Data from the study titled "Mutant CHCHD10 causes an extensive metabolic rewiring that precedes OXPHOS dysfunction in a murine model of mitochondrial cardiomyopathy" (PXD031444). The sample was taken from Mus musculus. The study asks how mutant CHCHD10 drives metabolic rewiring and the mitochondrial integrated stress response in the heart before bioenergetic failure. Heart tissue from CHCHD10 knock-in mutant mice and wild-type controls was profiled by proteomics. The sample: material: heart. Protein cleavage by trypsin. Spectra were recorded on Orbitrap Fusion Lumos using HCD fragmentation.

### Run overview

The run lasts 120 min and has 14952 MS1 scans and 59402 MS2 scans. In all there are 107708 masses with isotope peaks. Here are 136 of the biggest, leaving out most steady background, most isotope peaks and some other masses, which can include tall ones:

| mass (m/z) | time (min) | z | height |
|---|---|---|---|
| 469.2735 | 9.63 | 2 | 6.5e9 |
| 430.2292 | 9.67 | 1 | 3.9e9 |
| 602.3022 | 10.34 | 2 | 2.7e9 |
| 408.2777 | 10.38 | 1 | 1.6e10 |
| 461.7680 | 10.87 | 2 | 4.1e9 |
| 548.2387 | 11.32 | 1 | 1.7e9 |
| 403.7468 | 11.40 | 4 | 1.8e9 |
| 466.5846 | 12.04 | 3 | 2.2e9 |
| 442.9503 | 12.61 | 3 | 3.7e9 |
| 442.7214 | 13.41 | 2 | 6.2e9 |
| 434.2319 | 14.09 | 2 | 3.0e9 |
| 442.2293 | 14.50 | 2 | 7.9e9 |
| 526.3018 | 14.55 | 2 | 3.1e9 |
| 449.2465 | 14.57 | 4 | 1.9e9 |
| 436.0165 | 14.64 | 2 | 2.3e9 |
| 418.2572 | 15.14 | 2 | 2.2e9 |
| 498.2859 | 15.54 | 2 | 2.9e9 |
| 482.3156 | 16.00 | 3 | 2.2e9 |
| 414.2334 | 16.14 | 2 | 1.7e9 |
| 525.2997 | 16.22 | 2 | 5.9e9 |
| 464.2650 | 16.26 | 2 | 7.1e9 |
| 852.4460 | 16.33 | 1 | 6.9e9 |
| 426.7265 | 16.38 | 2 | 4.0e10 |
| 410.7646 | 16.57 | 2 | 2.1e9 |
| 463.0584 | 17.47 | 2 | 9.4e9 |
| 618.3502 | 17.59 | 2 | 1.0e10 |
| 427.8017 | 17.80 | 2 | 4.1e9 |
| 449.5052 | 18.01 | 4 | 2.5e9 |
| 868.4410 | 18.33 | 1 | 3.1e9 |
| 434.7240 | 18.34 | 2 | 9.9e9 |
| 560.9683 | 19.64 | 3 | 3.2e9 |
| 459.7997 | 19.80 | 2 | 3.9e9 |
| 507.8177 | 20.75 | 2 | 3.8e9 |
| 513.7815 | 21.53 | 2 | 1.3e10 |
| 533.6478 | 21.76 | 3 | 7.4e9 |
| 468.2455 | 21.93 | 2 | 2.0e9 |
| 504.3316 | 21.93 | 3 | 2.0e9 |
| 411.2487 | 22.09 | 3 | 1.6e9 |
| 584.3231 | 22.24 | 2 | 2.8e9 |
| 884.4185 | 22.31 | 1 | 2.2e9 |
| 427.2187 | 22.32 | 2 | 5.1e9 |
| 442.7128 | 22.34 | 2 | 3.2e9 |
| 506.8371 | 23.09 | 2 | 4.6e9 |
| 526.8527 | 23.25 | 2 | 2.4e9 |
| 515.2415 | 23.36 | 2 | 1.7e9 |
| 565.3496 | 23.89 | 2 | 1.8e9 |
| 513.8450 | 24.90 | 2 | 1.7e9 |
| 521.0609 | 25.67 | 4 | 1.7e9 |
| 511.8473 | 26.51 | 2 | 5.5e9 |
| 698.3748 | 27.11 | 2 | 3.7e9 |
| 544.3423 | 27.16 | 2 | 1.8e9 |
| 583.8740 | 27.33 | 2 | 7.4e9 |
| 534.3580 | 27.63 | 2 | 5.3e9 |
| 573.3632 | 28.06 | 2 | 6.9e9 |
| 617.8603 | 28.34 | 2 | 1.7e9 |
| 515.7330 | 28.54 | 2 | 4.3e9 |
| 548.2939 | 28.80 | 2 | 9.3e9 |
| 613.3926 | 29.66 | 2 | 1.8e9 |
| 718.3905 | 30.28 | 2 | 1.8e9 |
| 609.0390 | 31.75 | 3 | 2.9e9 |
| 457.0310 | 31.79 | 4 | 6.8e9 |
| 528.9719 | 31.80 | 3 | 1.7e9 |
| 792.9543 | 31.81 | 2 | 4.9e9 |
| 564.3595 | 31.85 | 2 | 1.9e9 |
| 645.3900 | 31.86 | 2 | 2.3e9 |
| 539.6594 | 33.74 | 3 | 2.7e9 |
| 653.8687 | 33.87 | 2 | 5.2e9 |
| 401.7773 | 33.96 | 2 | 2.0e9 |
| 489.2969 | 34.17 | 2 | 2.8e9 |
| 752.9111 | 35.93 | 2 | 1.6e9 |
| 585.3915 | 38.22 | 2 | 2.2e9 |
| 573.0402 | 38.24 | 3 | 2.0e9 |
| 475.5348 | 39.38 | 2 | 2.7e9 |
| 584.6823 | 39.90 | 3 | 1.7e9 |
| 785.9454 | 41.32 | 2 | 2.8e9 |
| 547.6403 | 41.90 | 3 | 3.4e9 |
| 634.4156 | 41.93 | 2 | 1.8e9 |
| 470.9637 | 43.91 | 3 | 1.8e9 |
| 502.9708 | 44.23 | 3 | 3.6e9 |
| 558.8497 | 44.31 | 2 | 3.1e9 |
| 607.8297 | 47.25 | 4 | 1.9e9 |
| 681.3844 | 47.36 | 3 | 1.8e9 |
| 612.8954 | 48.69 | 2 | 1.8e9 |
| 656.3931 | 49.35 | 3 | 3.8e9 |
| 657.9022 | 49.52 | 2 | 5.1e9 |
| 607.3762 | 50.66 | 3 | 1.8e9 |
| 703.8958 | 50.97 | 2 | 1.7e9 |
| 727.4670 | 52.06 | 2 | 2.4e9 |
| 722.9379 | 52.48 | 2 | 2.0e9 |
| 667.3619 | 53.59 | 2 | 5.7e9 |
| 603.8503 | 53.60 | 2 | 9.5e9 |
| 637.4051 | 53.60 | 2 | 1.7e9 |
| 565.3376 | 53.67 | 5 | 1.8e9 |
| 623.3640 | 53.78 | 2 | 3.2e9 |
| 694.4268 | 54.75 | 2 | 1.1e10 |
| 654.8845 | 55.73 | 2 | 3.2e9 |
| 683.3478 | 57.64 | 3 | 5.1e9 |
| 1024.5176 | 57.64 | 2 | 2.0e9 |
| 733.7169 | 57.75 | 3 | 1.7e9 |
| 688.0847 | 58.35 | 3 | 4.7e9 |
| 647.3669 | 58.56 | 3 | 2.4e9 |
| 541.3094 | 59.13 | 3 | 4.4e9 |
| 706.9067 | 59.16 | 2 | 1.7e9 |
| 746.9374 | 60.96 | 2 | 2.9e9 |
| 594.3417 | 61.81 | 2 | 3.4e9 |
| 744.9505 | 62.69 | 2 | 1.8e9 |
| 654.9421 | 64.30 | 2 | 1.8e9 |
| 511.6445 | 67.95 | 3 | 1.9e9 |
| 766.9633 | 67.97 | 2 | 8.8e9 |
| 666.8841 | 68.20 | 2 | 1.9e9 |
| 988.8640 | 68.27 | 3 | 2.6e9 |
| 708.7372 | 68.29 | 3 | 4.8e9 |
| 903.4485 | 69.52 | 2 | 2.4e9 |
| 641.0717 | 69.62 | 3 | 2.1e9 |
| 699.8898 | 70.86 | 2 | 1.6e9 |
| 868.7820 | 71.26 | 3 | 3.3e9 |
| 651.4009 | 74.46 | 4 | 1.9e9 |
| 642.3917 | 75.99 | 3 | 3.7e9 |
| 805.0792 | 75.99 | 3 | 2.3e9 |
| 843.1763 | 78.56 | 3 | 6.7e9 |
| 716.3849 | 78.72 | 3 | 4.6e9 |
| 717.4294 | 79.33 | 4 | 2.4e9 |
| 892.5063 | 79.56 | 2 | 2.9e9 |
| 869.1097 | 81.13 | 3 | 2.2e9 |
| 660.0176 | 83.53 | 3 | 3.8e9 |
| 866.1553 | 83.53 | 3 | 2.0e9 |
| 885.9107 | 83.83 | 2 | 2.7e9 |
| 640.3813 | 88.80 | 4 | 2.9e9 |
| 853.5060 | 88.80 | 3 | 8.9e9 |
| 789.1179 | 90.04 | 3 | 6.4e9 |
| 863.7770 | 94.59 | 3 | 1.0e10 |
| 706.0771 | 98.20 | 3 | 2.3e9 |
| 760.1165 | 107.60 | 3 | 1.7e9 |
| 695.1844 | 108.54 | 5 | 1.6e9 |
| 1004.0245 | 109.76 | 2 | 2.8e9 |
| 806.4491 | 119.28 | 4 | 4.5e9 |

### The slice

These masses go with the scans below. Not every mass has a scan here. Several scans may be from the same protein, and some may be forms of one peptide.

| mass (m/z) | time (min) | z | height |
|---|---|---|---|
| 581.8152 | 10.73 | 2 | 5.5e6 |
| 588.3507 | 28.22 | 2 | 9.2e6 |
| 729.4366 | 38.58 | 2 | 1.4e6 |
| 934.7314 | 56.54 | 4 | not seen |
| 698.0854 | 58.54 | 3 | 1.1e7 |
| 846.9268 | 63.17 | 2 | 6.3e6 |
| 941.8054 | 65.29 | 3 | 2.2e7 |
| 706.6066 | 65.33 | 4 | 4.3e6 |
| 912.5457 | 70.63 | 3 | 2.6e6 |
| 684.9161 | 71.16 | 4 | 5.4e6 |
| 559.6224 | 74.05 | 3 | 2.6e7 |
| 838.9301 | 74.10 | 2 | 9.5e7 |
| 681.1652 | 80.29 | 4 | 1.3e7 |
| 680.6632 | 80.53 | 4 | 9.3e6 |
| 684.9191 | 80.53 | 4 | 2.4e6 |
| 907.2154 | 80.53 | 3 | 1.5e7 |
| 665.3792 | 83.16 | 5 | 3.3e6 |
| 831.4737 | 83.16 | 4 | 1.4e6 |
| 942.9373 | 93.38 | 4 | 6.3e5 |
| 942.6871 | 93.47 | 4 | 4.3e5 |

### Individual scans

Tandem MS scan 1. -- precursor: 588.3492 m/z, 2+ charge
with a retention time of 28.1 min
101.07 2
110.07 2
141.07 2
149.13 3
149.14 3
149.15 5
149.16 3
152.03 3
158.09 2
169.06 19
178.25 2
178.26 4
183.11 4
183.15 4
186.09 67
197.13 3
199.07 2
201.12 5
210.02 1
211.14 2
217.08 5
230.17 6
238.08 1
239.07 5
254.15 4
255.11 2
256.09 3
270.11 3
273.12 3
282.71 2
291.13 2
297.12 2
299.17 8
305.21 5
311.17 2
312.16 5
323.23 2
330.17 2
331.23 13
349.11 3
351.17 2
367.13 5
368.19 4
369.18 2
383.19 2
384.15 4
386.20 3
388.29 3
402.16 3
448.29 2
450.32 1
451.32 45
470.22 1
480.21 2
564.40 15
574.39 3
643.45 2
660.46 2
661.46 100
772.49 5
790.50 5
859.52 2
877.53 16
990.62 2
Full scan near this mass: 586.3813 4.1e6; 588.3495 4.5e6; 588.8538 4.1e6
Suggested sequence: GQISEPLK[TMTpro] - 99%
From: Hexokinase-1 (Hk1, P17710)
Assigned peaks:
* 101.07 = immonium Q
* 158.09 = a2
* 169.06 = b2-NH3
* 183.11 = internal-IS-H2O
* 183.15 = internal-PL-CO
* 186.09 = b2
* 199.07 = internal-SE-H2O
* 201.12 = internal-IS
* 211.14 = internal-PL
* 217.08 = internal-SE
* 299.17 = b3
* 305.21 = cleaved tag
* 312.16 = internal-ISE-H2O
* 330.17 = internal-ISE
* 368.19 = b4-H2O
* 369.18 = b4-NH3
* 386.20 = b4
* 451.32 = y1
* 564.40 = y2
* 643.45 = y3-H2O
* 661.46 = y3
* 772.49 = y4-H2O
* 790.50 = y4
* 859.52 = y5-H2O
* 877.53 = y5
* 990.62 = y6

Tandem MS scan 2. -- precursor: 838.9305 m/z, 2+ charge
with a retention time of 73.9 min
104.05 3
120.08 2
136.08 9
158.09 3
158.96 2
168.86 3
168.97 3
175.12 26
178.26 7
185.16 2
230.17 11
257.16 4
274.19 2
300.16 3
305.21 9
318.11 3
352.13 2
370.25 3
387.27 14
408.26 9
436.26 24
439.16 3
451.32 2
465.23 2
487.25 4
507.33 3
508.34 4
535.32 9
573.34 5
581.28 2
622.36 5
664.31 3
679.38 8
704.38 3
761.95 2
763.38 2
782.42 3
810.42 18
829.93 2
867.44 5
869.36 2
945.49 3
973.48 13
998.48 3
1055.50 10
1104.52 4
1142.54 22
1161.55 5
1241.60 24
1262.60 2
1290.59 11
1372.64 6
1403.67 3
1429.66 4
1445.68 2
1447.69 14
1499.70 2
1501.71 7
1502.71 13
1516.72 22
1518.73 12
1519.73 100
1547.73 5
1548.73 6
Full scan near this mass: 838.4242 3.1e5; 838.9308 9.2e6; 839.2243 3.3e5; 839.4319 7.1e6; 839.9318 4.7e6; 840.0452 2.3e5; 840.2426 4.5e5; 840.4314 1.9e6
Suggested sequence: [TMTpro]-MVSGMYMGELVR - 99%
From: Hexokinase-1 (Hk1, P17710)
Assigned peaks:
* 104.05 = immonium M
* 136.08 = immonium Y
* 158.09 = y1-NH3
* 175.12 = y1
* 257.16 = y2-NH3
* 274.19 = y2
* 300.16 = internal-GEL
* 305.21 = cleaved tag
* 318.11 = internal-MGE
* 352.13 = internal-GMY
* 370.25 = y3-NH3
* 387.27 = y3
* 408.26 = a1
* 436.26 = b1
* 439.16 = internal-SGMY
* 507.33 = a2
* 535.32 = b2
* 573.34 = y5
* 622.36 = b3
* 679.38 = b4
* 704.38 = y6
* 782.42 = a5
* 810.42 = b5
* 829.93 = prec-H2O^2
* 867.44 = y7
* 945.49 = a6
* 973.48 = b6
* 998.48 = y8
* 1055.50 = y9
* 1104.52 = b7
* 1142.54 = y10
* 1161.55 = b8
* 1241.60 = y11
* 1262.60 = a9
* 1290.59 = b9
* 1403.67 = b10

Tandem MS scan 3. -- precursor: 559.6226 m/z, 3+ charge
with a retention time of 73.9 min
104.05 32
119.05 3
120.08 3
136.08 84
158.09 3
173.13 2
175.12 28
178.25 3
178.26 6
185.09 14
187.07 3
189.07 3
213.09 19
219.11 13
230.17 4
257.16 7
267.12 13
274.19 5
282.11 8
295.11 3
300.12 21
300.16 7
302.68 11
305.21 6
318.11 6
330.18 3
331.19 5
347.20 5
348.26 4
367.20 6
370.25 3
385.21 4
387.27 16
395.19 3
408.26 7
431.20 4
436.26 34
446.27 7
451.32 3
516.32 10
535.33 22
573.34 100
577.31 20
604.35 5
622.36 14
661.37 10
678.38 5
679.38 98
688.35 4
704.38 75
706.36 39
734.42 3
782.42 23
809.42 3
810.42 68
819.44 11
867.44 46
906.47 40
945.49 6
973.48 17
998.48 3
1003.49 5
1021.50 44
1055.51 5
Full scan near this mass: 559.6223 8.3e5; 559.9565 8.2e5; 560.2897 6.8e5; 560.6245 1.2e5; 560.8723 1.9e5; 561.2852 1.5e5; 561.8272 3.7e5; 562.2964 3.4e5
The same neutral mass as scan 2, at another charge and at about the same time. The peaks in common include that scan's y1, y2, y3, y5, y6, y7, y8 and y9.
Suggested sequence: [TMTpro]-MVSGMYMGELVR - 99%
From: Hexokinase-1 (Hk1, P17710)
Assigned peaks:
* 104.05 = immonium M
* 136.08 = immonium Y
* 158.09 = y1-NH3
* 175.12 = y1
* 187.07 = internal-GE
* 189.07 = internal-GM
* 257.16 = y2-NH3
* 267.12 = internal-MY-CO
* 274.19 = y2
* 295.11 = internal-MY
* 300.16 = internal-GEL
* 305.21 = cleaved tag
* 318.11 = internal-MGE
* 370.25 = y3-NH3
* 387.27 = y3
* 408.26 = a1
* 431.20 = internal-MGEL
* 436.26 = b1
* 516.32 = y4
* 535.33 = b2
* 573.34 = y5
* 604.35 = b3-H2O
* 622.36 = b3
* 661.37 = b4-H2O
* 679.38 = b4
* 704.38 = y6
* 782.42 = a5
* 810.42 = b5
* 867.44 = y7
* 945.49 = a6
* 973.48 = b6
* 998.48 = y8
* 1055.51 = y9

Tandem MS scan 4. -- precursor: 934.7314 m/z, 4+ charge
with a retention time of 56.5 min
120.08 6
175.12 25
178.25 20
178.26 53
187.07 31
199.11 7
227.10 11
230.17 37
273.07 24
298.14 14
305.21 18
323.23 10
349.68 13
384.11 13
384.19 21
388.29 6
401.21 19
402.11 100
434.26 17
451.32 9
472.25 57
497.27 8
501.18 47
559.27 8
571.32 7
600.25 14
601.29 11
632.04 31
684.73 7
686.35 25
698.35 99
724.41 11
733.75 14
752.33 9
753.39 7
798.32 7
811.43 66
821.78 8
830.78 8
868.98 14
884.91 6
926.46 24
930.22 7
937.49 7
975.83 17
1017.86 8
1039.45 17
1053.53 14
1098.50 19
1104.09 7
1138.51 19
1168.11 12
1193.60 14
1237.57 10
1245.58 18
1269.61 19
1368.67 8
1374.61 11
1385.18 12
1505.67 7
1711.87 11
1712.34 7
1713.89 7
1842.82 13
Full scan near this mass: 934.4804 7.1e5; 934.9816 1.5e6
Suggested sequence: [TMTpro]-EHDVK[TMTpro]K[TMTpro]EDGTFYEFGDDIPEAPER - 99%
From: Asparagine--tRNA ligase, cytoplasmic (Nars1, Q8BP47)
Assigned peaks:
* 120.08 = immonium F
* 175.12 = y1
* 199.11 = internal-PE-CO
* 227.10 = internal-PE
* 298.14 = internal-PEA
* 305.21 = cleaved tag
* 349.68 = y6^2
* 384.19 = y3-NH3
* 401.21 = y3
* 434.26 = b1
* 472.25 = y4
* 571.32 = b2
* 601.29 = y5
* 632.04 = b8^3
* 684.73 = b10^3
* 686.35 = b3
* 698.35 = y6
* 733.75 = b11^3
* 811.43 = y7
* 926.46 = y8
* 930.22 = prec-H2O^4
* 937.49 = b16^3
* 975.83 = b17^3
* 1098.50 = y10
* 1245.58 = y11
* 1374.61 = y12
* 1842.82 = y16

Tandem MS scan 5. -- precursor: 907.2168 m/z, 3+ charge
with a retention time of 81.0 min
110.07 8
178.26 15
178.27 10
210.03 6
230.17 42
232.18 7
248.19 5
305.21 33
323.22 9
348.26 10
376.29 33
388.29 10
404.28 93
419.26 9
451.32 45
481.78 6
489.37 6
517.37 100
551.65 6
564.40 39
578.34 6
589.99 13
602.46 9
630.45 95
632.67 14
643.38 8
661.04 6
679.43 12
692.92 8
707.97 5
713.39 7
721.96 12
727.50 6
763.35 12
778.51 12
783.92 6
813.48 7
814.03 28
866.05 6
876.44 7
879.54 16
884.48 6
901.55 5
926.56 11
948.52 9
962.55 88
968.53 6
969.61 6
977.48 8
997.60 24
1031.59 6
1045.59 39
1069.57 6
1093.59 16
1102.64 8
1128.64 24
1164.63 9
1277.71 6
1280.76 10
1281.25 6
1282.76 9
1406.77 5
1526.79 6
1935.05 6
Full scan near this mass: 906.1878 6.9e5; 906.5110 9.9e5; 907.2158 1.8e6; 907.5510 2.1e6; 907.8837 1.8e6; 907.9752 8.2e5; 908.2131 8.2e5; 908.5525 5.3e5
Suggested sequence: [TMTpro]-VILPPGK[TMTpro]ELAMPGEDLK[TMTpro] - 99%
From: Elongation factor Tu, mitochondrial (Tufm, Q8BFR5)
Assigned peaks:
* 305.21 = cleaved tag
* 376.29 = a1
* 404.28 = b1
* 451.32 = y1
* 481.78 = y6^2
* 489.37 = a2
* 517.37 = b2
* 564.40 = y2
* 602.46 = a3
* 630.45 = b3
* 679.43 = y3
* 721.96 = b8^2
* 727.50 = b4
* 778.51 = b9^2
* 813.48 = internal-PPGK[TMTpro]E
* 814.03 = b10^2
* 879.54 = b11^2
* 926.56 = internal-PPGK[TMTpro]EL
* 962.55 = y6
* 1045.59 = y14^2
* 1093.59 = y7
* 1164.63 = y8
* 1277.71 = y9

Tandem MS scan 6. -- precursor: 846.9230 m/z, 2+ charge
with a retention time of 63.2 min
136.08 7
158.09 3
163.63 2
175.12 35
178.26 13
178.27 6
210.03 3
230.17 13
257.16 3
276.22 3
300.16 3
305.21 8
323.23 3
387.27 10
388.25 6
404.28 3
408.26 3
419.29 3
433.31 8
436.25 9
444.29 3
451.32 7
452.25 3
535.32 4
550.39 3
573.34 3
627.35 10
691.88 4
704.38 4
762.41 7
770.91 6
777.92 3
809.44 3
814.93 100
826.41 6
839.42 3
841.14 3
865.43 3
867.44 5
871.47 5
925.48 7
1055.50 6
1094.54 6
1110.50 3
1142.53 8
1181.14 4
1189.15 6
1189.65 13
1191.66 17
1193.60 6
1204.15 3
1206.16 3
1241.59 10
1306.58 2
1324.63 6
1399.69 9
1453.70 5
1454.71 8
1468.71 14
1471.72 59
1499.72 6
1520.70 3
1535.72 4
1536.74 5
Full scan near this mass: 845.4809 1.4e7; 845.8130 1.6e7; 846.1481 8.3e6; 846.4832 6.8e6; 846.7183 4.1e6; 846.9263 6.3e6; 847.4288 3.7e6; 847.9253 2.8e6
Against scan 2, this peptide measures about 15.98 Da heavier. Recurring here: that scan's y1, y3, y5, y6, y7, y9, y10 and y11. Moved by the same mass: scan 2's b1 to 452.25, b5 to 826.41, b9 to 1306.58.
Suggested sequence: [TMTpro]-M[Oxidation]VSGMYMGELVR - 90%
From: Hexokinase-1 (Hk1, P17710)
Assigned peaks:
* 136.08 = immonium Y
* 158.09 = y1-NH3
* 175.12 = y1
* 257.16 = y2-NH3
* 305.21 = cleaved tag
* 387.27 = y3
* 452.25 = b1
* 573.34 = y5
* 704.38 = y6
* 762.41 = b5-CH4SO
* 814.93 = prec-CH4SO^2
* 826.41 = b5
* 867.44 = y7
* 925.48 = b6-CH4SO
* 1055.50 = y9
* 1142.53 = y10
* 1241.59 = y11
* 1306.58 = b9

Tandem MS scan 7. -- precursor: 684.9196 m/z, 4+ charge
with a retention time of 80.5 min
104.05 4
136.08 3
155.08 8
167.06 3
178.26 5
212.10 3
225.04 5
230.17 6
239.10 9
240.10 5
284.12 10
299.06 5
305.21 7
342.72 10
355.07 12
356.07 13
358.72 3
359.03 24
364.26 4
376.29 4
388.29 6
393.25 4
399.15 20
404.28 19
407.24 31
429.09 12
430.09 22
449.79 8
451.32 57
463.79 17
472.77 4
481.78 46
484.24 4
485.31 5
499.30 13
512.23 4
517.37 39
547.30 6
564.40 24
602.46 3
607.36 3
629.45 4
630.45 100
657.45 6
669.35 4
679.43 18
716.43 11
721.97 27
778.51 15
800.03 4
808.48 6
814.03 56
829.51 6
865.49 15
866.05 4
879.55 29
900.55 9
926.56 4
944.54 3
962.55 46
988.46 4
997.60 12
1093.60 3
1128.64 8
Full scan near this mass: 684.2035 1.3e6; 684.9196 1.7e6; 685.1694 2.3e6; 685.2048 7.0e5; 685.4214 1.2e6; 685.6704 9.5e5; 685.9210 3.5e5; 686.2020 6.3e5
Suggested sequence: [TMTpro]-VILPPGK[TMTpro]ELAM[Oxidation]PGEDLK[TMTpro] selected as M+1 - 90%
From: Elongation factor Tu, mitochondrial (Tufm, Q8BFR5)
Assigned peaks:
* 104.05 = immonium M
* 155.08 = internal-PG
* 284.12 = internal-PGE
* 305.21 = cleaved tag
* 376.29 = a1
* 399.15 = internal-PGED
* 404.28 = b1
* 451.32 = y1
* 472.77 = y6-H2O^2
* 481.78 = y6^2
* 512.23 = internal-PGEDL
* 517.37 = b2
* 564.40 = y2
* 602.46 = a3
* 630.45 = b3
* 657.45 = b7^2
* 679.43 = y3
* 716.43 = internal-PGK[TMTpro]E
* 721.97 = b8^2
* 778.51 = b9^2
* 808.48 = y4
* 814.03 = b10^2
* 829.51 = internal-PGK[TMTpro]EL
* 900.55 = internal-PGK[TMTpro]ELA
* 926.56 = internal-PPGK[TMTpro]EL
* 944.54 = y6-H2O
* 962.55 = y6

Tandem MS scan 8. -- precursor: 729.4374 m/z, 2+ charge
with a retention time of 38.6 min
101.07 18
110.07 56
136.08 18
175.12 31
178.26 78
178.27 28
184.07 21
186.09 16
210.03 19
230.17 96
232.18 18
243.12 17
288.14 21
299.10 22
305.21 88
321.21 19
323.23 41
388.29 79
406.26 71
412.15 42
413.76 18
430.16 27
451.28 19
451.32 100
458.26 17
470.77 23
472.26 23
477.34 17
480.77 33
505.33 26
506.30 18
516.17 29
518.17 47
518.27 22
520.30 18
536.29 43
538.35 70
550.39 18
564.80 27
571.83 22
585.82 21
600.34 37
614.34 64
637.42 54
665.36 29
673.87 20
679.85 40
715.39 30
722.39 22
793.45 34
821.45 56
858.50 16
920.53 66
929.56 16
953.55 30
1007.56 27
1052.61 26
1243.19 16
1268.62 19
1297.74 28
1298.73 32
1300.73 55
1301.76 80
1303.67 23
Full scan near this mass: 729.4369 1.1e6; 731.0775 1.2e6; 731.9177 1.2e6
Suggested sequence: [TMTpro]-TVC[Carbamidomethyl]GVVSK[TMTpro] - 99%
From: Hexokinase-1 (Hk1, P17710)
Assigned peaks:
* 305.21 = cleaved tag
* 406.26 = b1
* 451.32 = y1
* 477.34 = a2
* 505.33 = b2
* 538.35 = y2
* 637.42 = y3
* 665.36 = b3
* 722.39 = b4
* 793.45 = a5
* 821.45 = b5
* 920.53 = b6
* 953.55 = y6
* 1007.56 = b7
* 1052.61 = y7

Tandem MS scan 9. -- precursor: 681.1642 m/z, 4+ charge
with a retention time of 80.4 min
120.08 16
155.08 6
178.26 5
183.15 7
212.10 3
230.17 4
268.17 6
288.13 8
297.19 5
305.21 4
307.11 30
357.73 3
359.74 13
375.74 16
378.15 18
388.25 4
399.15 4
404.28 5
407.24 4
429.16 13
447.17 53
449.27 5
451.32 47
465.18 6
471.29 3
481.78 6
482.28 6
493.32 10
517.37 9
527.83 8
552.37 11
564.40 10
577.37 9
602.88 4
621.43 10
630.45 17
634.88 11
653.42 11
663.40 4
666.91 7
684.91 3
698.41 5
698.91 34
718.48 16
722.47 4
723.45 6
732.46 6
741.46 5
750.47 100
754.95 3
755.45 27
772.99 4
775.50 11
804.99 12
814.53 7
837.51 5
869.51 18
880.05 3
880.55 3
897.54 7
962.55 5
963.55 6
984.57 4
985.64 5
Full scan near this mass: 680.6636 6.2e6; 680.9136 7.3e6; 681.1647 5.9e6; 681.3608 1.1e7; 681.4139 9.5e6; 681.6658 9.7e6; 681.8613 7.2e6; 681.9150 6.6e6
Suggested sequence: [TMTpro]-VILPPGK[TMTpro]ELAMPGEDLK[TMTpro] selected as M+2 - 85%; else other - 15%
From: Elongation factor Tu, mitochondrial (Tufm, Q8BFR5)
Assigned peaks:
* 305.21 = cleaved tag
* 404.28 = b1
* 451.32 = y1
* 481.78 = y6^2
* 482.28 = y6^2 13C
* 517.37 = b2
* 564.40 = y2
* 630.45 = b3
* 962.55 = y6
* 963.55 = y6 13C

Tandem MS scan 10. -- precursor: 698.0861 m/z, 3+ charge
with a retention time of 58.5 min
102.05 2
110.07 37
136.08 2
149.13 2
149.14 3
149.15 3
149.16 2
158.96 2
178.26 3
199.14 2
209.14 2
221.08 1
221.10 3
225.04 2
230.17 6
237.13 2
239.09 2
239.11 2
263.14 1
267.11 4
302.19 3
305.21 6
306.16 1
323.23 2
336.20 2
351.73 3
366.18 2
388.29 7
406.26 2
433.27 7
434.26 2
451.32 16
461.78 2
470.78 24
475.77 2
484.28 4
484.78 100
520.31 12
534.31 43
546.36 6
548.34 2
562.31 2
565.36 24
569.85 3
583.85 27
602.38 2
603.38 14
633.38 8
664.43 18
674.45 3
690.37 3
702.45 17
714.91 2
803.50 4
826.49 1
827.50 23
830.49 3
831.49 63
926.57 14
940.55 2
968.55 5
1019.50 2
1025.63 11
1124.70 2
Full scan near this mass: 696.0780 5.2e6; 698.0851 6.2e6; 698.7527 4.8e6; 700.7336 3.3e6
Suggested sequence: [TMTpro]-QIGVEHVVVYVNK[TMTpro] - 99%
From: Elongation factor Tu, mitochondrial (Tufm, Q8BFR5)
Assigned peaks:
* 102.05 = immonium E
* 110.07 = immonium H
* 136.08 = immonium Y
* 199.14 = internal-VV
* 209.14 = internal-HV-CO
* 237.13 = internal-HV
* 239.11 = internal-EH-CO
* 263.14 = internal-VY
* 267.11 = internal-EH
* 305.21 = cleaved tag
* 336.20 = internal-HVV
* 366.18 = internal-VEH
* 433.27 = b1
* 451.32 = y1
* 475.77 = b6-H2O^2
* 484.78 = b6^2
* 534.31 = b7^2
* 546.36 = b2
* 548.34 = y2-NH3
* 565.36 = y2
* 583.85 = b8^2
* 603.38 = b3
* 633.38 = b9^2
* 664.43 = y3
* 674.45 = a4
* 702.45 = b4
* 714.91 = b10^2
* 803.50 = a5
* 827.50 = y4
* 830.49 = y12^2
* 831.49 = b5
* 926.57 = y5
* 940.55 = a6
* 968.55 = b6
* 1025.63 = y6
* 1124.70 = y7

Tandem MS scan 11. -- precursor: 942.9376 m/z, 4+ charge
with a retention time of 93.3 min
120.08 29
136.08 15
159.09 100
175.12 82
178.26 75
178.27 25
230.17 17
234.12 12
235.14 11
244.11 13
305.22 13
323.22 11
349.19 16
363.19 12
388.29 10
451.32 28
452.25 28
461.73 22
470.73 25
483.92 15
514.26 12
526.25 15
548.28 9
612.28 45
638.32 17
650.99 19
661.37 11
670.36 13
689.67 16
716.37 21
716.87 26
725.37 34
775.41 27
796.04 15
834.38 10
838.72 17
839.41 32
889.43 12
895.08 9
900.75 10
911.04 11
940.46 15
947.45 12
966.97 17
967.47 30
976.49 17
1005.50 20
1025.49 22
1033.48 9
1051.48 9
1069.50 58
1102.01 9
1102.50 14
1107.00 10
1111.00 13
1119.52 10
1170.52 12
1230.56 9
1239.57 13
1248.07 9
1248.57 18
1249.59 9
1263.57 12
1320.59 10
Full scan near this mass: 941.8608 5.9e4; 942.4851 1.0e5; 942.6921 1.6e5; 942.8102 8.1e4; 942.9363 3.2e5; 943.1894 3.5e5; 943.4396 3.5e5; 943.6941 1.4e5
Suggested sequence: [TMTpro]-M[Oxidation]C[Carbamidomethyl]INTEWGAFGDDGSLEDIRTEFDRELDR selected as M+1 - 90%
From: Hexokinase-1 (Hk1, P17710)
Assigned peaks:
* 120.08 = immonium F
* 159.09 = immonium W
* 175.12 = y1
* 244.11 = internal-WG
* 305.22 = cleaved tag
* 452.25 = b1
* 483.92 = y11^3
* 514.26 = y4-H2O
* 548.28 = b2-CH4SO
* 612.28 = b2
* 650.99 = y16^3
* 661.37 = b3-CH4SO
* 670.36 = y5-H2O
* 716.37 = y11-H2O^2
* 716.87 = y11-NH3^2
* 725.37 = b3
* 775.41 = b4-CH4SO
* 839.41 = b4
* 940.46 = b5
* 966.97 = y16-H2O^2
* 967.47 = y16-NH3^2
* 1005.50 = b6-CH4SO
* 1051.48 = b6-H2O
* 1069.50 = b6
* 1111.00 = y19-NH3^2
* 1119.52 = y19^2
* 1248.07 = y22-H2O^2
* 1248.57 = y22-NH3^2

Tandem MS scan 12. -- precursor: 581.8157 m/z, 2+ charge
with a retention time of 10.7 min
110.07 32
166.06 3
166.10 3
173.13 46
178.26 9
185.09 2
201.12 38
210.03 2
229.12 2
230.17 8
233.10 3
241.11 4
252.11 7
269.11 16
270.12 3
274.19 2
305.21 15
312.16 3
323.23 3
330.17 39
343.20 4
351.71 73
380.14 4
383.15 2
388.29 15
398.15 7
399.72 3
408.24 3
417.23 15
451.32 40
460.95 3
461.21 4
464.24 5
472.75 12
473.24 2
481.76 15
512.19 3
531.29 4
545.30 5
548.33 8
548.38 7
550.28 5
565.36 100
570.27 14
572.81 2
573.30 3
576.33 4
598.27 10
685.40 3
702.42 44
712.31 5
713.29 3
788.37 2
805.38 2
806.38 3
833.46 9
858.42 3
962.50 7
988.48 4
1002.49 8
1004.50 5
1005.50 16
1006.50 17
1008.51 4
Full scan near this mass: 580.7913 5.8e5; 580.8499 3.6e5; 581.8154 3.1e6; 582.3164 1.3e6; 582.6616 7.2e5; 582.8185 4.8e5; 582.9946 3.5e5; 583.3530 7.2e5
Suggested sequence: TVEMHNK[TMTpro] - 99%
From: Hexokinase-1 (Hk1, P17710)
Assigned peaks:
* 110.07 = immonium H
* 173.13 = a2
* 201.12 = b2
* 229.12 = internal-VE
* 241.11 = internal-MH-CO
* 252.11 = internal-HN
* 269.11 = internal-MH
* 305.21 = cleaved tag
* 312.16 = b3-H2O
* 330.17 = b3
* 380.14 = internal-EMH-H2O
* 383.15 = internal-MHN
* 398.15 = internal-EMH
* 417.23 = y4^2
* 451.32 = y1
* 461.21 = b4
* 472.75 = y5-H2O^2
* 473.24 = y5-NH3^2
* 481.76 = y5^2
* 512.19 = internal-EMHN
* 531.29 = y6^2
* 548.33 = y2-NH3
* 565.36 = y2
* 570.27 = a5
* 572.81 = prec-H2O^2
* 573.30 = prec-NH3^2
* 598.27 = b5
* 685.40 = y3-NH3
* 702.42 = y3
* 712.31 = b6
* 833.46 = y4
* 962.50 = y5

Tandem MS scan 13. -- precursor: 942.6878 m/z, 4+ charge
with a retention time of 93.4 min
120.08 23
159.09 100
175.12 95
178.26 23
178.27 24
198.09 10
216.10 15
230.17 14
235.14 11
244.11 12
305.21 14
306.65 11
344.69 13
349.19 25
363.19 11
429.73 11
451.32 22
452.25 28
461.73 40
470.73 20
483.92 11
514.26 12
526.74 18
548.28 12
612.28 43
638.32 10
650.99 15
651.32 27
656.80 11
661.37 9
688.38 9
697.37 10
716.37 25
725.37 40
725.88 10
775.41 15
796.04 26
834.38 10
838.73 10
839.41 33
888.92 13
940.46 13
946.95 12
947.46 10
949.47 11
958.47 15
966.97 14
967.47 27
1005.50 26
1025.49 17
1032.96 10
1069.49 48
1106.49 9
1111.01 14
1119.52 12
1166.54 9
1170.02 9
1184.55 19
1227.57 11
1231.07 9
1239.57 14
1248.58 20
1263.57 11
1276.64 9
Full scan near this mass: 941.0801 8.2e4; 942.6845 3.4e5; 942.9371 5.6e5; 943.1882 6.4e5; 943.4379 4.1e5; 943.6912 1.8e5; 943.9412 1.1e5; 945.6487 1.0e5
Suggested sequence: [TMTpro]-M[Oxidation]C[Carbamidomethyl]INTEWGAFGDDGSLEDIRTEFDRELDR - 90%
From: Hexokinase-1 (Hk1, P17710)
Assigned peaks:
* 120.08 = immonium F
* 159.09 = immonium W
* 175.12 = y1
* 198.09 = internal-NT-H2O
* 216.10 = internal-NT
* 244.11 = internal-WG
* 305.21 = cleaved tag
* 344.69 = y5^2
* 452.25 = b1
* 483.92 = y11^3
* 514.26 = y4-H2O
* 548.28 = b2-CH4SO
* 612.28 = b2
* 650.99 = y16^3
* 651.32 = y16^3 13C
* 661.37 = b3-CH4SO
* 688.38 = y5
* 697.37 = a3
* 716.37 = y11-H2O^2
* 725.37 = b3
* 775.41 = b4-CH4SO
* 839.41 = b4
* 940.46 = b5
* 947.46 = y15^2
* 966.97 = y16-H2O^2
* 967.47 = y16-NH3^2
* 1005.50 = b6-CH4SO
* 1069.49 = b6
* 1111.01 = y19-NH3^2
* 1119.52 = y19^2

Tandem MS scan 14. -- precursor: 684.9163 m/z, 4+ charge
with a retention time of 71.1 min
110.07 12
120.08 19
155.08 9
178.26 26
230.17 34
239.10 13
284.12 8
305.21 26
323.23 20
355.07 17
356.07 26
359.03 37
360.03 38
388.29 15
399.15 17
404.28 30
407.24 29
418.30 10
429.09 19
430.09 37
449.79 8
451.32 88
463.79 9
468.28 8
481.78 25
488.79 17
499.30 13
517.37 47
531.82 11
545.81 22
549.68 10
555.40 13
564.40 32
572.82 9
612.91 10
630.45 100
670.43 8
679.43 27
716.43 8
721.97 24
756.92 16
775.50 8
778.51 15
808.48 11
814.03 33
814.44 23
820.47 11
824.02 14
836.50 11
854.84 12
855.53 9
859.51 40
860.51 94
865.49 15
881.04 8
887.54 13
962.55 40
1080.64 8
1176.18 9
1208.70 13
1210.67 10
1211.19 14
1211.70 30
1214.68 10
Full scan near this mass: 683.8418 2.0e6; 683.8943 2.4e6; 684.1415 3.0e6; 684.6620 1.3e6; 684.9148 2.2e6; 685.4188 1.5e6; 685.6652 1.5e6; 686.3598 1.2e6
Suggested sequence: [TMTpro]-VILPPGK[TMTpro]ELAM[Oxidation]PGEDLK[TMTpro] selected as M+1 - 90%
From: Elongation factor Tu, mitochondrial (Tufm, Q8BFR5)
Assigned peaks:
* 284.12 = internal-PGE
* 305.21 = cleaved tag
* 399.15 = internal-PGED
* 404.28 = b1
* 451.32 = y1
* 481.78 = y6^2
* 517.37 = b2
* 564.40 = y2
* 630.45 = b3
* 679.43 = y3
* 716.43 = internal-PGK[TMTpro]E
* 721.97 = b8^2
* 778.51 = b9^2
* 808.48 = y4
* 814.03 = b10^2
* 865.49 = y5
* 887.54 = b11^2
* 962.55 = y6

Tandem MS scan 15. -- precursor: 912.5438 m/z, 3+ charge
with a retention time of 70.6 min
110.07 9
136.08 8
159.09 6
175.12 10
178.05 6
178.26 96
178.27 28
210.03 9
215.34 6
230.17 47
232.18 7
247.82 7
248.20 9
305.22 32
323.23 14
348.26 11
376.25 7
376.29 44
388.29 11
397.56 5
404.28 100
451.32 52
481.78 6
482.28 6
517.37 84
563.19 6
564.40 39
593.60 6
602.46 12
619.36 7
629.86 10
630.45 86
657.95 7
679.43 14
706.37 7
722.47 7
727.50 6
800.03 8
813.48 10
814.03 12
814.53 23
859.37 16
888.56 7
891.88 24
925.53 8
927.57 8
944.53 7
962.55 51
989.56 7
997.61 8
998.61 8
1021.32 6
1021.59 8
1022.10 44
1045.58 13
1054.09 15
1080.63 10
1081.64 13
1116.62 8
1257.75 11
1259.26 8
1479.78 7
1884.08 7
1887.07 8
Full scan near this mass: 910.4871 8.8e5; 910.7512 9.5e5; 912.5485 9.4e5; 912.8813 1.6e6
Against scan 5, this peptide measures about 15.98 Da heavier. Shared peaks include that scan's b3, b4, b10^2, y1, y2, y3, y6 and y6^2.
Suggested sequence: [TMTpro]-VILPPGK[TMTpro]ELAM[Oxidation]PGEDLK[TMTpro] - 99%
From: Elongation factor Tu, mitochondrial (Tufm, Q8BFR5)
Assigned peaks:
* 305.22 = cleaved tag
* 376.29 = a1
* 404.28 = b1
* 451.32 = y1
* 481.78 = y6^2
* 482.28 = y6^2 13C
* 517.37 = b2
* 564.40 = y2
* 602.46 = a3
* 630.45 = b3
* 679.43 = y3
* 727.50 = b4
* 813.48 = internal-PPGK[TMTpro]E
* 814.03 = b10^2
* 814.53 = b10^2 13C
* 944.53 = y6-H2O
* 962.55 = y6
* 1045.58 = y7-CH4SO
* 1116.62 = y8-CH4SO

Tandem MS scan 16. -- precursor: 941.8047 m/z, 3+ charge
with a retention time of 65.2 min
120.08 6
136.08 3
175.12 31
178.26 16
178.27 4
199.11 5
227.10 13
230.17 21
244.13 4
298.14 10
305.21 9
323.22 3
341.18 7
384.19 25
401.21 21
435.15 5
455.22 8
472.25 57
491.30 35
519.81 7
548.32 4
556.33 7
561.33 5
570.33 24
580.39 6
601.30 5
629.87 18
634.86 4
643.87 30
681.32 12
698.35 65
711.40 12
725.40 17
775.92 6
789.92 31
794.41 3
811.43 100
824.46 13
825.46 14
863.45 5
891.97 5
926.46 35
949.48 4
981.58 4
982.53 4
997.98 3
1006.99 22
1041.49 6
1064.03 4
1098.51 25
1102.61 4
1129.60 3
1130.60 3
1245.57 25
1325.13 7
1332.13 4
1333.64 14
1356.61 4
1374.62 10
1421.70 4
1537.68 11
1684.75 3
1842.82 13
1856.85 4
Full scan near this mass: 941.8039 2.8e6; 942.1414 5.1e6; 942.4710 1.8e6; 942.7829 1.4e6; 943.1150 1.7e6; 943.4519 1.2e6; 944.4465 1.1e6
Against scan 4, this peptide measures about 912.50 Da lighter. The peaks in common include that scan's y5, y6, y7, y8, y10, y11, y12 and y16.
Suggested sequence: [TMTpro]-K[TMTpro]EDGTFYEFGDDIPEAPER - 99%
From: Asparagine--tRNA ligase, cytoplasmic (Nars1, Q8BP47)
Assigned peaks:
* 120.08 = immonium F
* 136.08 = immonium Y
* 175.12 = y1
* 199.11 = internal-PE-CO
* 227.10 = internal-PE
* 298.14 = internal-PEA
* 305.21 = cleaved tag
* 384.19 = y3-NH3
* 401.21 = y3
* 435.15 = internal-FGDD
* 455.22 = y4-NH3
* 472.25 = y4
* 491.30 = b3^2
* 519.81 = b4^2
* 561.33 = b5-H2O^2
* 570.33 = b5^2
* 601.30 = y5
* 634.86 = b6-H2O^2
* 643.87 = b6^2
* 681.32 = y6-NH3
* 698.35 = y6
* 725.40 = b7^2
* 789.92 = b8^2
* 794.41 = y7-NH3
* 811.43 = y7
* 863.45 = b9^2
* 891.97 = b10^2
* 926.46 = y8
* 949.48 = b11^2
* 981.58 = b3
* 997.98 = b12-H2O^2
* 1006.99 = b12^2
* 1041.49 = y9
* 1098.51 = y10
* 1245.57 = y11
* 1356.61 = y12-H2O
* 1374.62 = y12
* 1537.68 = y13
* 1684.75 = y14
* 1842.82 = y16

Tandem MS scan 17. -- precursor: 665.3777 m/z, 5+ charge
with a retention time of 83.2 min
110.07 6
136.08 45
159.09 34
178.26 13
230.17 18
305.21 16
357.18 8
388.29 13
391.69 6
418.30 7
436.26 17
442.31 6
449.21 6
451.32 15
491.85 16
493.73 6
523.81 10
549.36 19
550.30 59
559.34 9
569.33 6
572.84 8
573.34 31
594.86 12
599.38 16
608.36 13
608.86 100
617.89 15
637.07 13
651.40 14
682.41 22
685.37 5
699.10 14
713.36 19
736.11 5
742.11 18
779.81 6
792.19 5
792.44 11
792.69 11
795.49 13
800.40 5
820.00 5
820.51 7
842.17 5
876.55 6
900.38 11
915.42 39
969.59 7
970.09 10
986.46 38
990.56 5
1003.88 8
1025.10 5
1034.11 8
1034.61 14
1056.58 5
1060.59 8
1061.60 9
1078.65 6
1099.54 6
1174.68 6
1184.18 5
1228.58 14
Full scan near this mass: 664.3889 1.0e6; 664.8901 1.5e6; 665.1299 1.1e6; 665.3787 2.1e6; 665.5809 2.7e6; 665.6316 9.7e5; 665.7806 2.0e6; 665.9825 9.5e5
Suggested sequence: [TMTpro]-MNYSDAIEWLK[TMTpro]EHDVK[TMTpro]K[TMTpro] - 99%
From: Asparagine--tRNA ligase, cytoplasmic (Nars1, Q8BP47)
Assigned peaks:
* 110.07 = immonium H
* 136.08 = immonium Y
* 159.09 = immonium W
* 305.21 = cleaved tag
* 436.26 = b1
* 442.31 = y2^2
* 451.32 = y1
* 491.85 = y3^2
* 549.36 = y4^2
* 550.30 = b2
* 599.38 = y7^3
* 617.89 = y5^2
* 637.07 = y8^3
* 682.41 = y6^2
* 685.37 = a3
* 699.10 = y9^3
* 713.36 = b3
* 742.11 = y10^3
* 779.81 = y11^3
* 800.40 = b4
* 915.42 = b5
* 986.46 = b6
* 1099.54 = b7
* 1228.58 = b8

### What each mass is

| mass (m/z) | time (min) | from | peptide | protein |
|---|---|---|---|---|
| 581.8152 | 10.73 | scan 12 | TVEMHNK[TMTpro] | Hk1 |
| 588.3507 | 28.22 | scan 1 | GQISEPLK[TMTpro] | Hk1 |
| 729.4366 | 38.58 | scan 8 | [TMTpro]-TVC[Carbamidomethyl]GVVSK[TMTpro] | Hk1 |
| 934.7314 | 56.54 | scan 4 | [TMTpro]-EHDVK[TMTpro]K[TMTpro]EDGTFYEFGDDIPEAPER | Nars1 |
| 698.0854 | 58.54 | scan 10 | [TMTpro]-QIGVEHVVVYVNK[TMTpro] | Tufm |
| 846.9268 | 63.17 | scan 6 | [TMTpro]-M[Oxidation]VSGMYMGELVR | Hk1 |
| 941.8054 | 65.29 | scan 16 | [TMTpro]-K[TMTpro]EDGTFYEFGDDIPEAPER | Nars1 |
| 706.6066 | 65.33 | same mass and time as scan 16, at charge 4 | [TMTpro]-K[TMTpro]EDGTFYEFGDDIPEAPER | Nars1 |
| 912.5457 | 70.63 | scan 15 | [TMTpro]-VILPPGK[TMTpro]ELAM[Oxidation]PGEDLK[TMTpro] | Tufm |
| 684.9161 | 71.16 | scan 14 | [TMTpro]-VILPPGK[TMTpro]ELAM[Oxidation]PGEDLK[TMTpro] selected as M+1 | Tufm |
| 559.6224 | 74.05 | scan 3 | [TMTpro]-MVSGMYMGELVR | Hk1 |
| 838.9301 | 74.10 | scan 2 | [TMTpro]-MVSGMYMGELVR | Hk1 |
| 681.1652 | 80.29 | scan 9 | [TMTpro]-VILPPGK[TMTpro]ELAMPGEDLK[TMTpro] selected as M+2 | Tufm |
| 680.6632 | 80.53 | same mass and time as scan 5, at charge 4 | [TMTpro]-VILPPGK[TMTpro]ELAMPGEDLK[TMTpro] | Tufm |
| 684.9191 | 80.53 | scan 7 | [TMTpro]-VILPPGK[TMTpro]ELAM[Oxidation]PGEDLK[TMTpro] selected as M+1 | Tufm |
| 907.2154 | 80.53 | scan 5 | [TMTpro]-VILPPGK[TMTpro]ELAMPGEDLK[TMTpro] | Tufm |
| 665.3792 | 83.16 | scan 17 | [TMTpro]-MNYSDAIEWLK[TMTpro]EHDVK[TMTpro]K[TMTpro] | Nars1 |
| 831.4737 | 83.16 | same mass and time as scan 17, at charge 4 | [TMTpro]-MNYSDAIEWLK[TMTpro]EHDVK[TMTpro]K[TMTpro] | Nars1 |
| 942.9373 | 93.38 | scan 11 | [TMTpro]-M[Oxidation]C[Carbamidomethyl]INTEWGAFGDDGSLEDIRTEFDRELDR selected as M+1 | Hk1 |
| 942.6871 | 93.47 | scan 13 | [TMTpro]-M[Oxidation]C[Carbamidomethyl]INTEWGAFGDDGSLEDIRTEFDRELDR | Hk1 |

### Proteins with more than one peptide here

- Scans 1, 2, 3, 6, 8, 11, 12 and 13: 5 peptides of Hexokinase-1 (Hk1, P17710). These scans cover residues 311-339, 352-363, 608-614, 826-833 and 877-884 of its 974 residues.
- Scans 4, 16 and 17: 3 peptides of Asparagine--tRNA ligase, cytoplasmic (Nars1, Q8BP47). These scans cover residues 402-436 of its 559 residues.
- Scans 5, 7, 9, 10, 14 and 15: 2 peptides of Elongation factor Tu, mitochondrial (Tufm, Q8BFR5). These scans cover residues 170-182 and 389-405 of its 452 residues.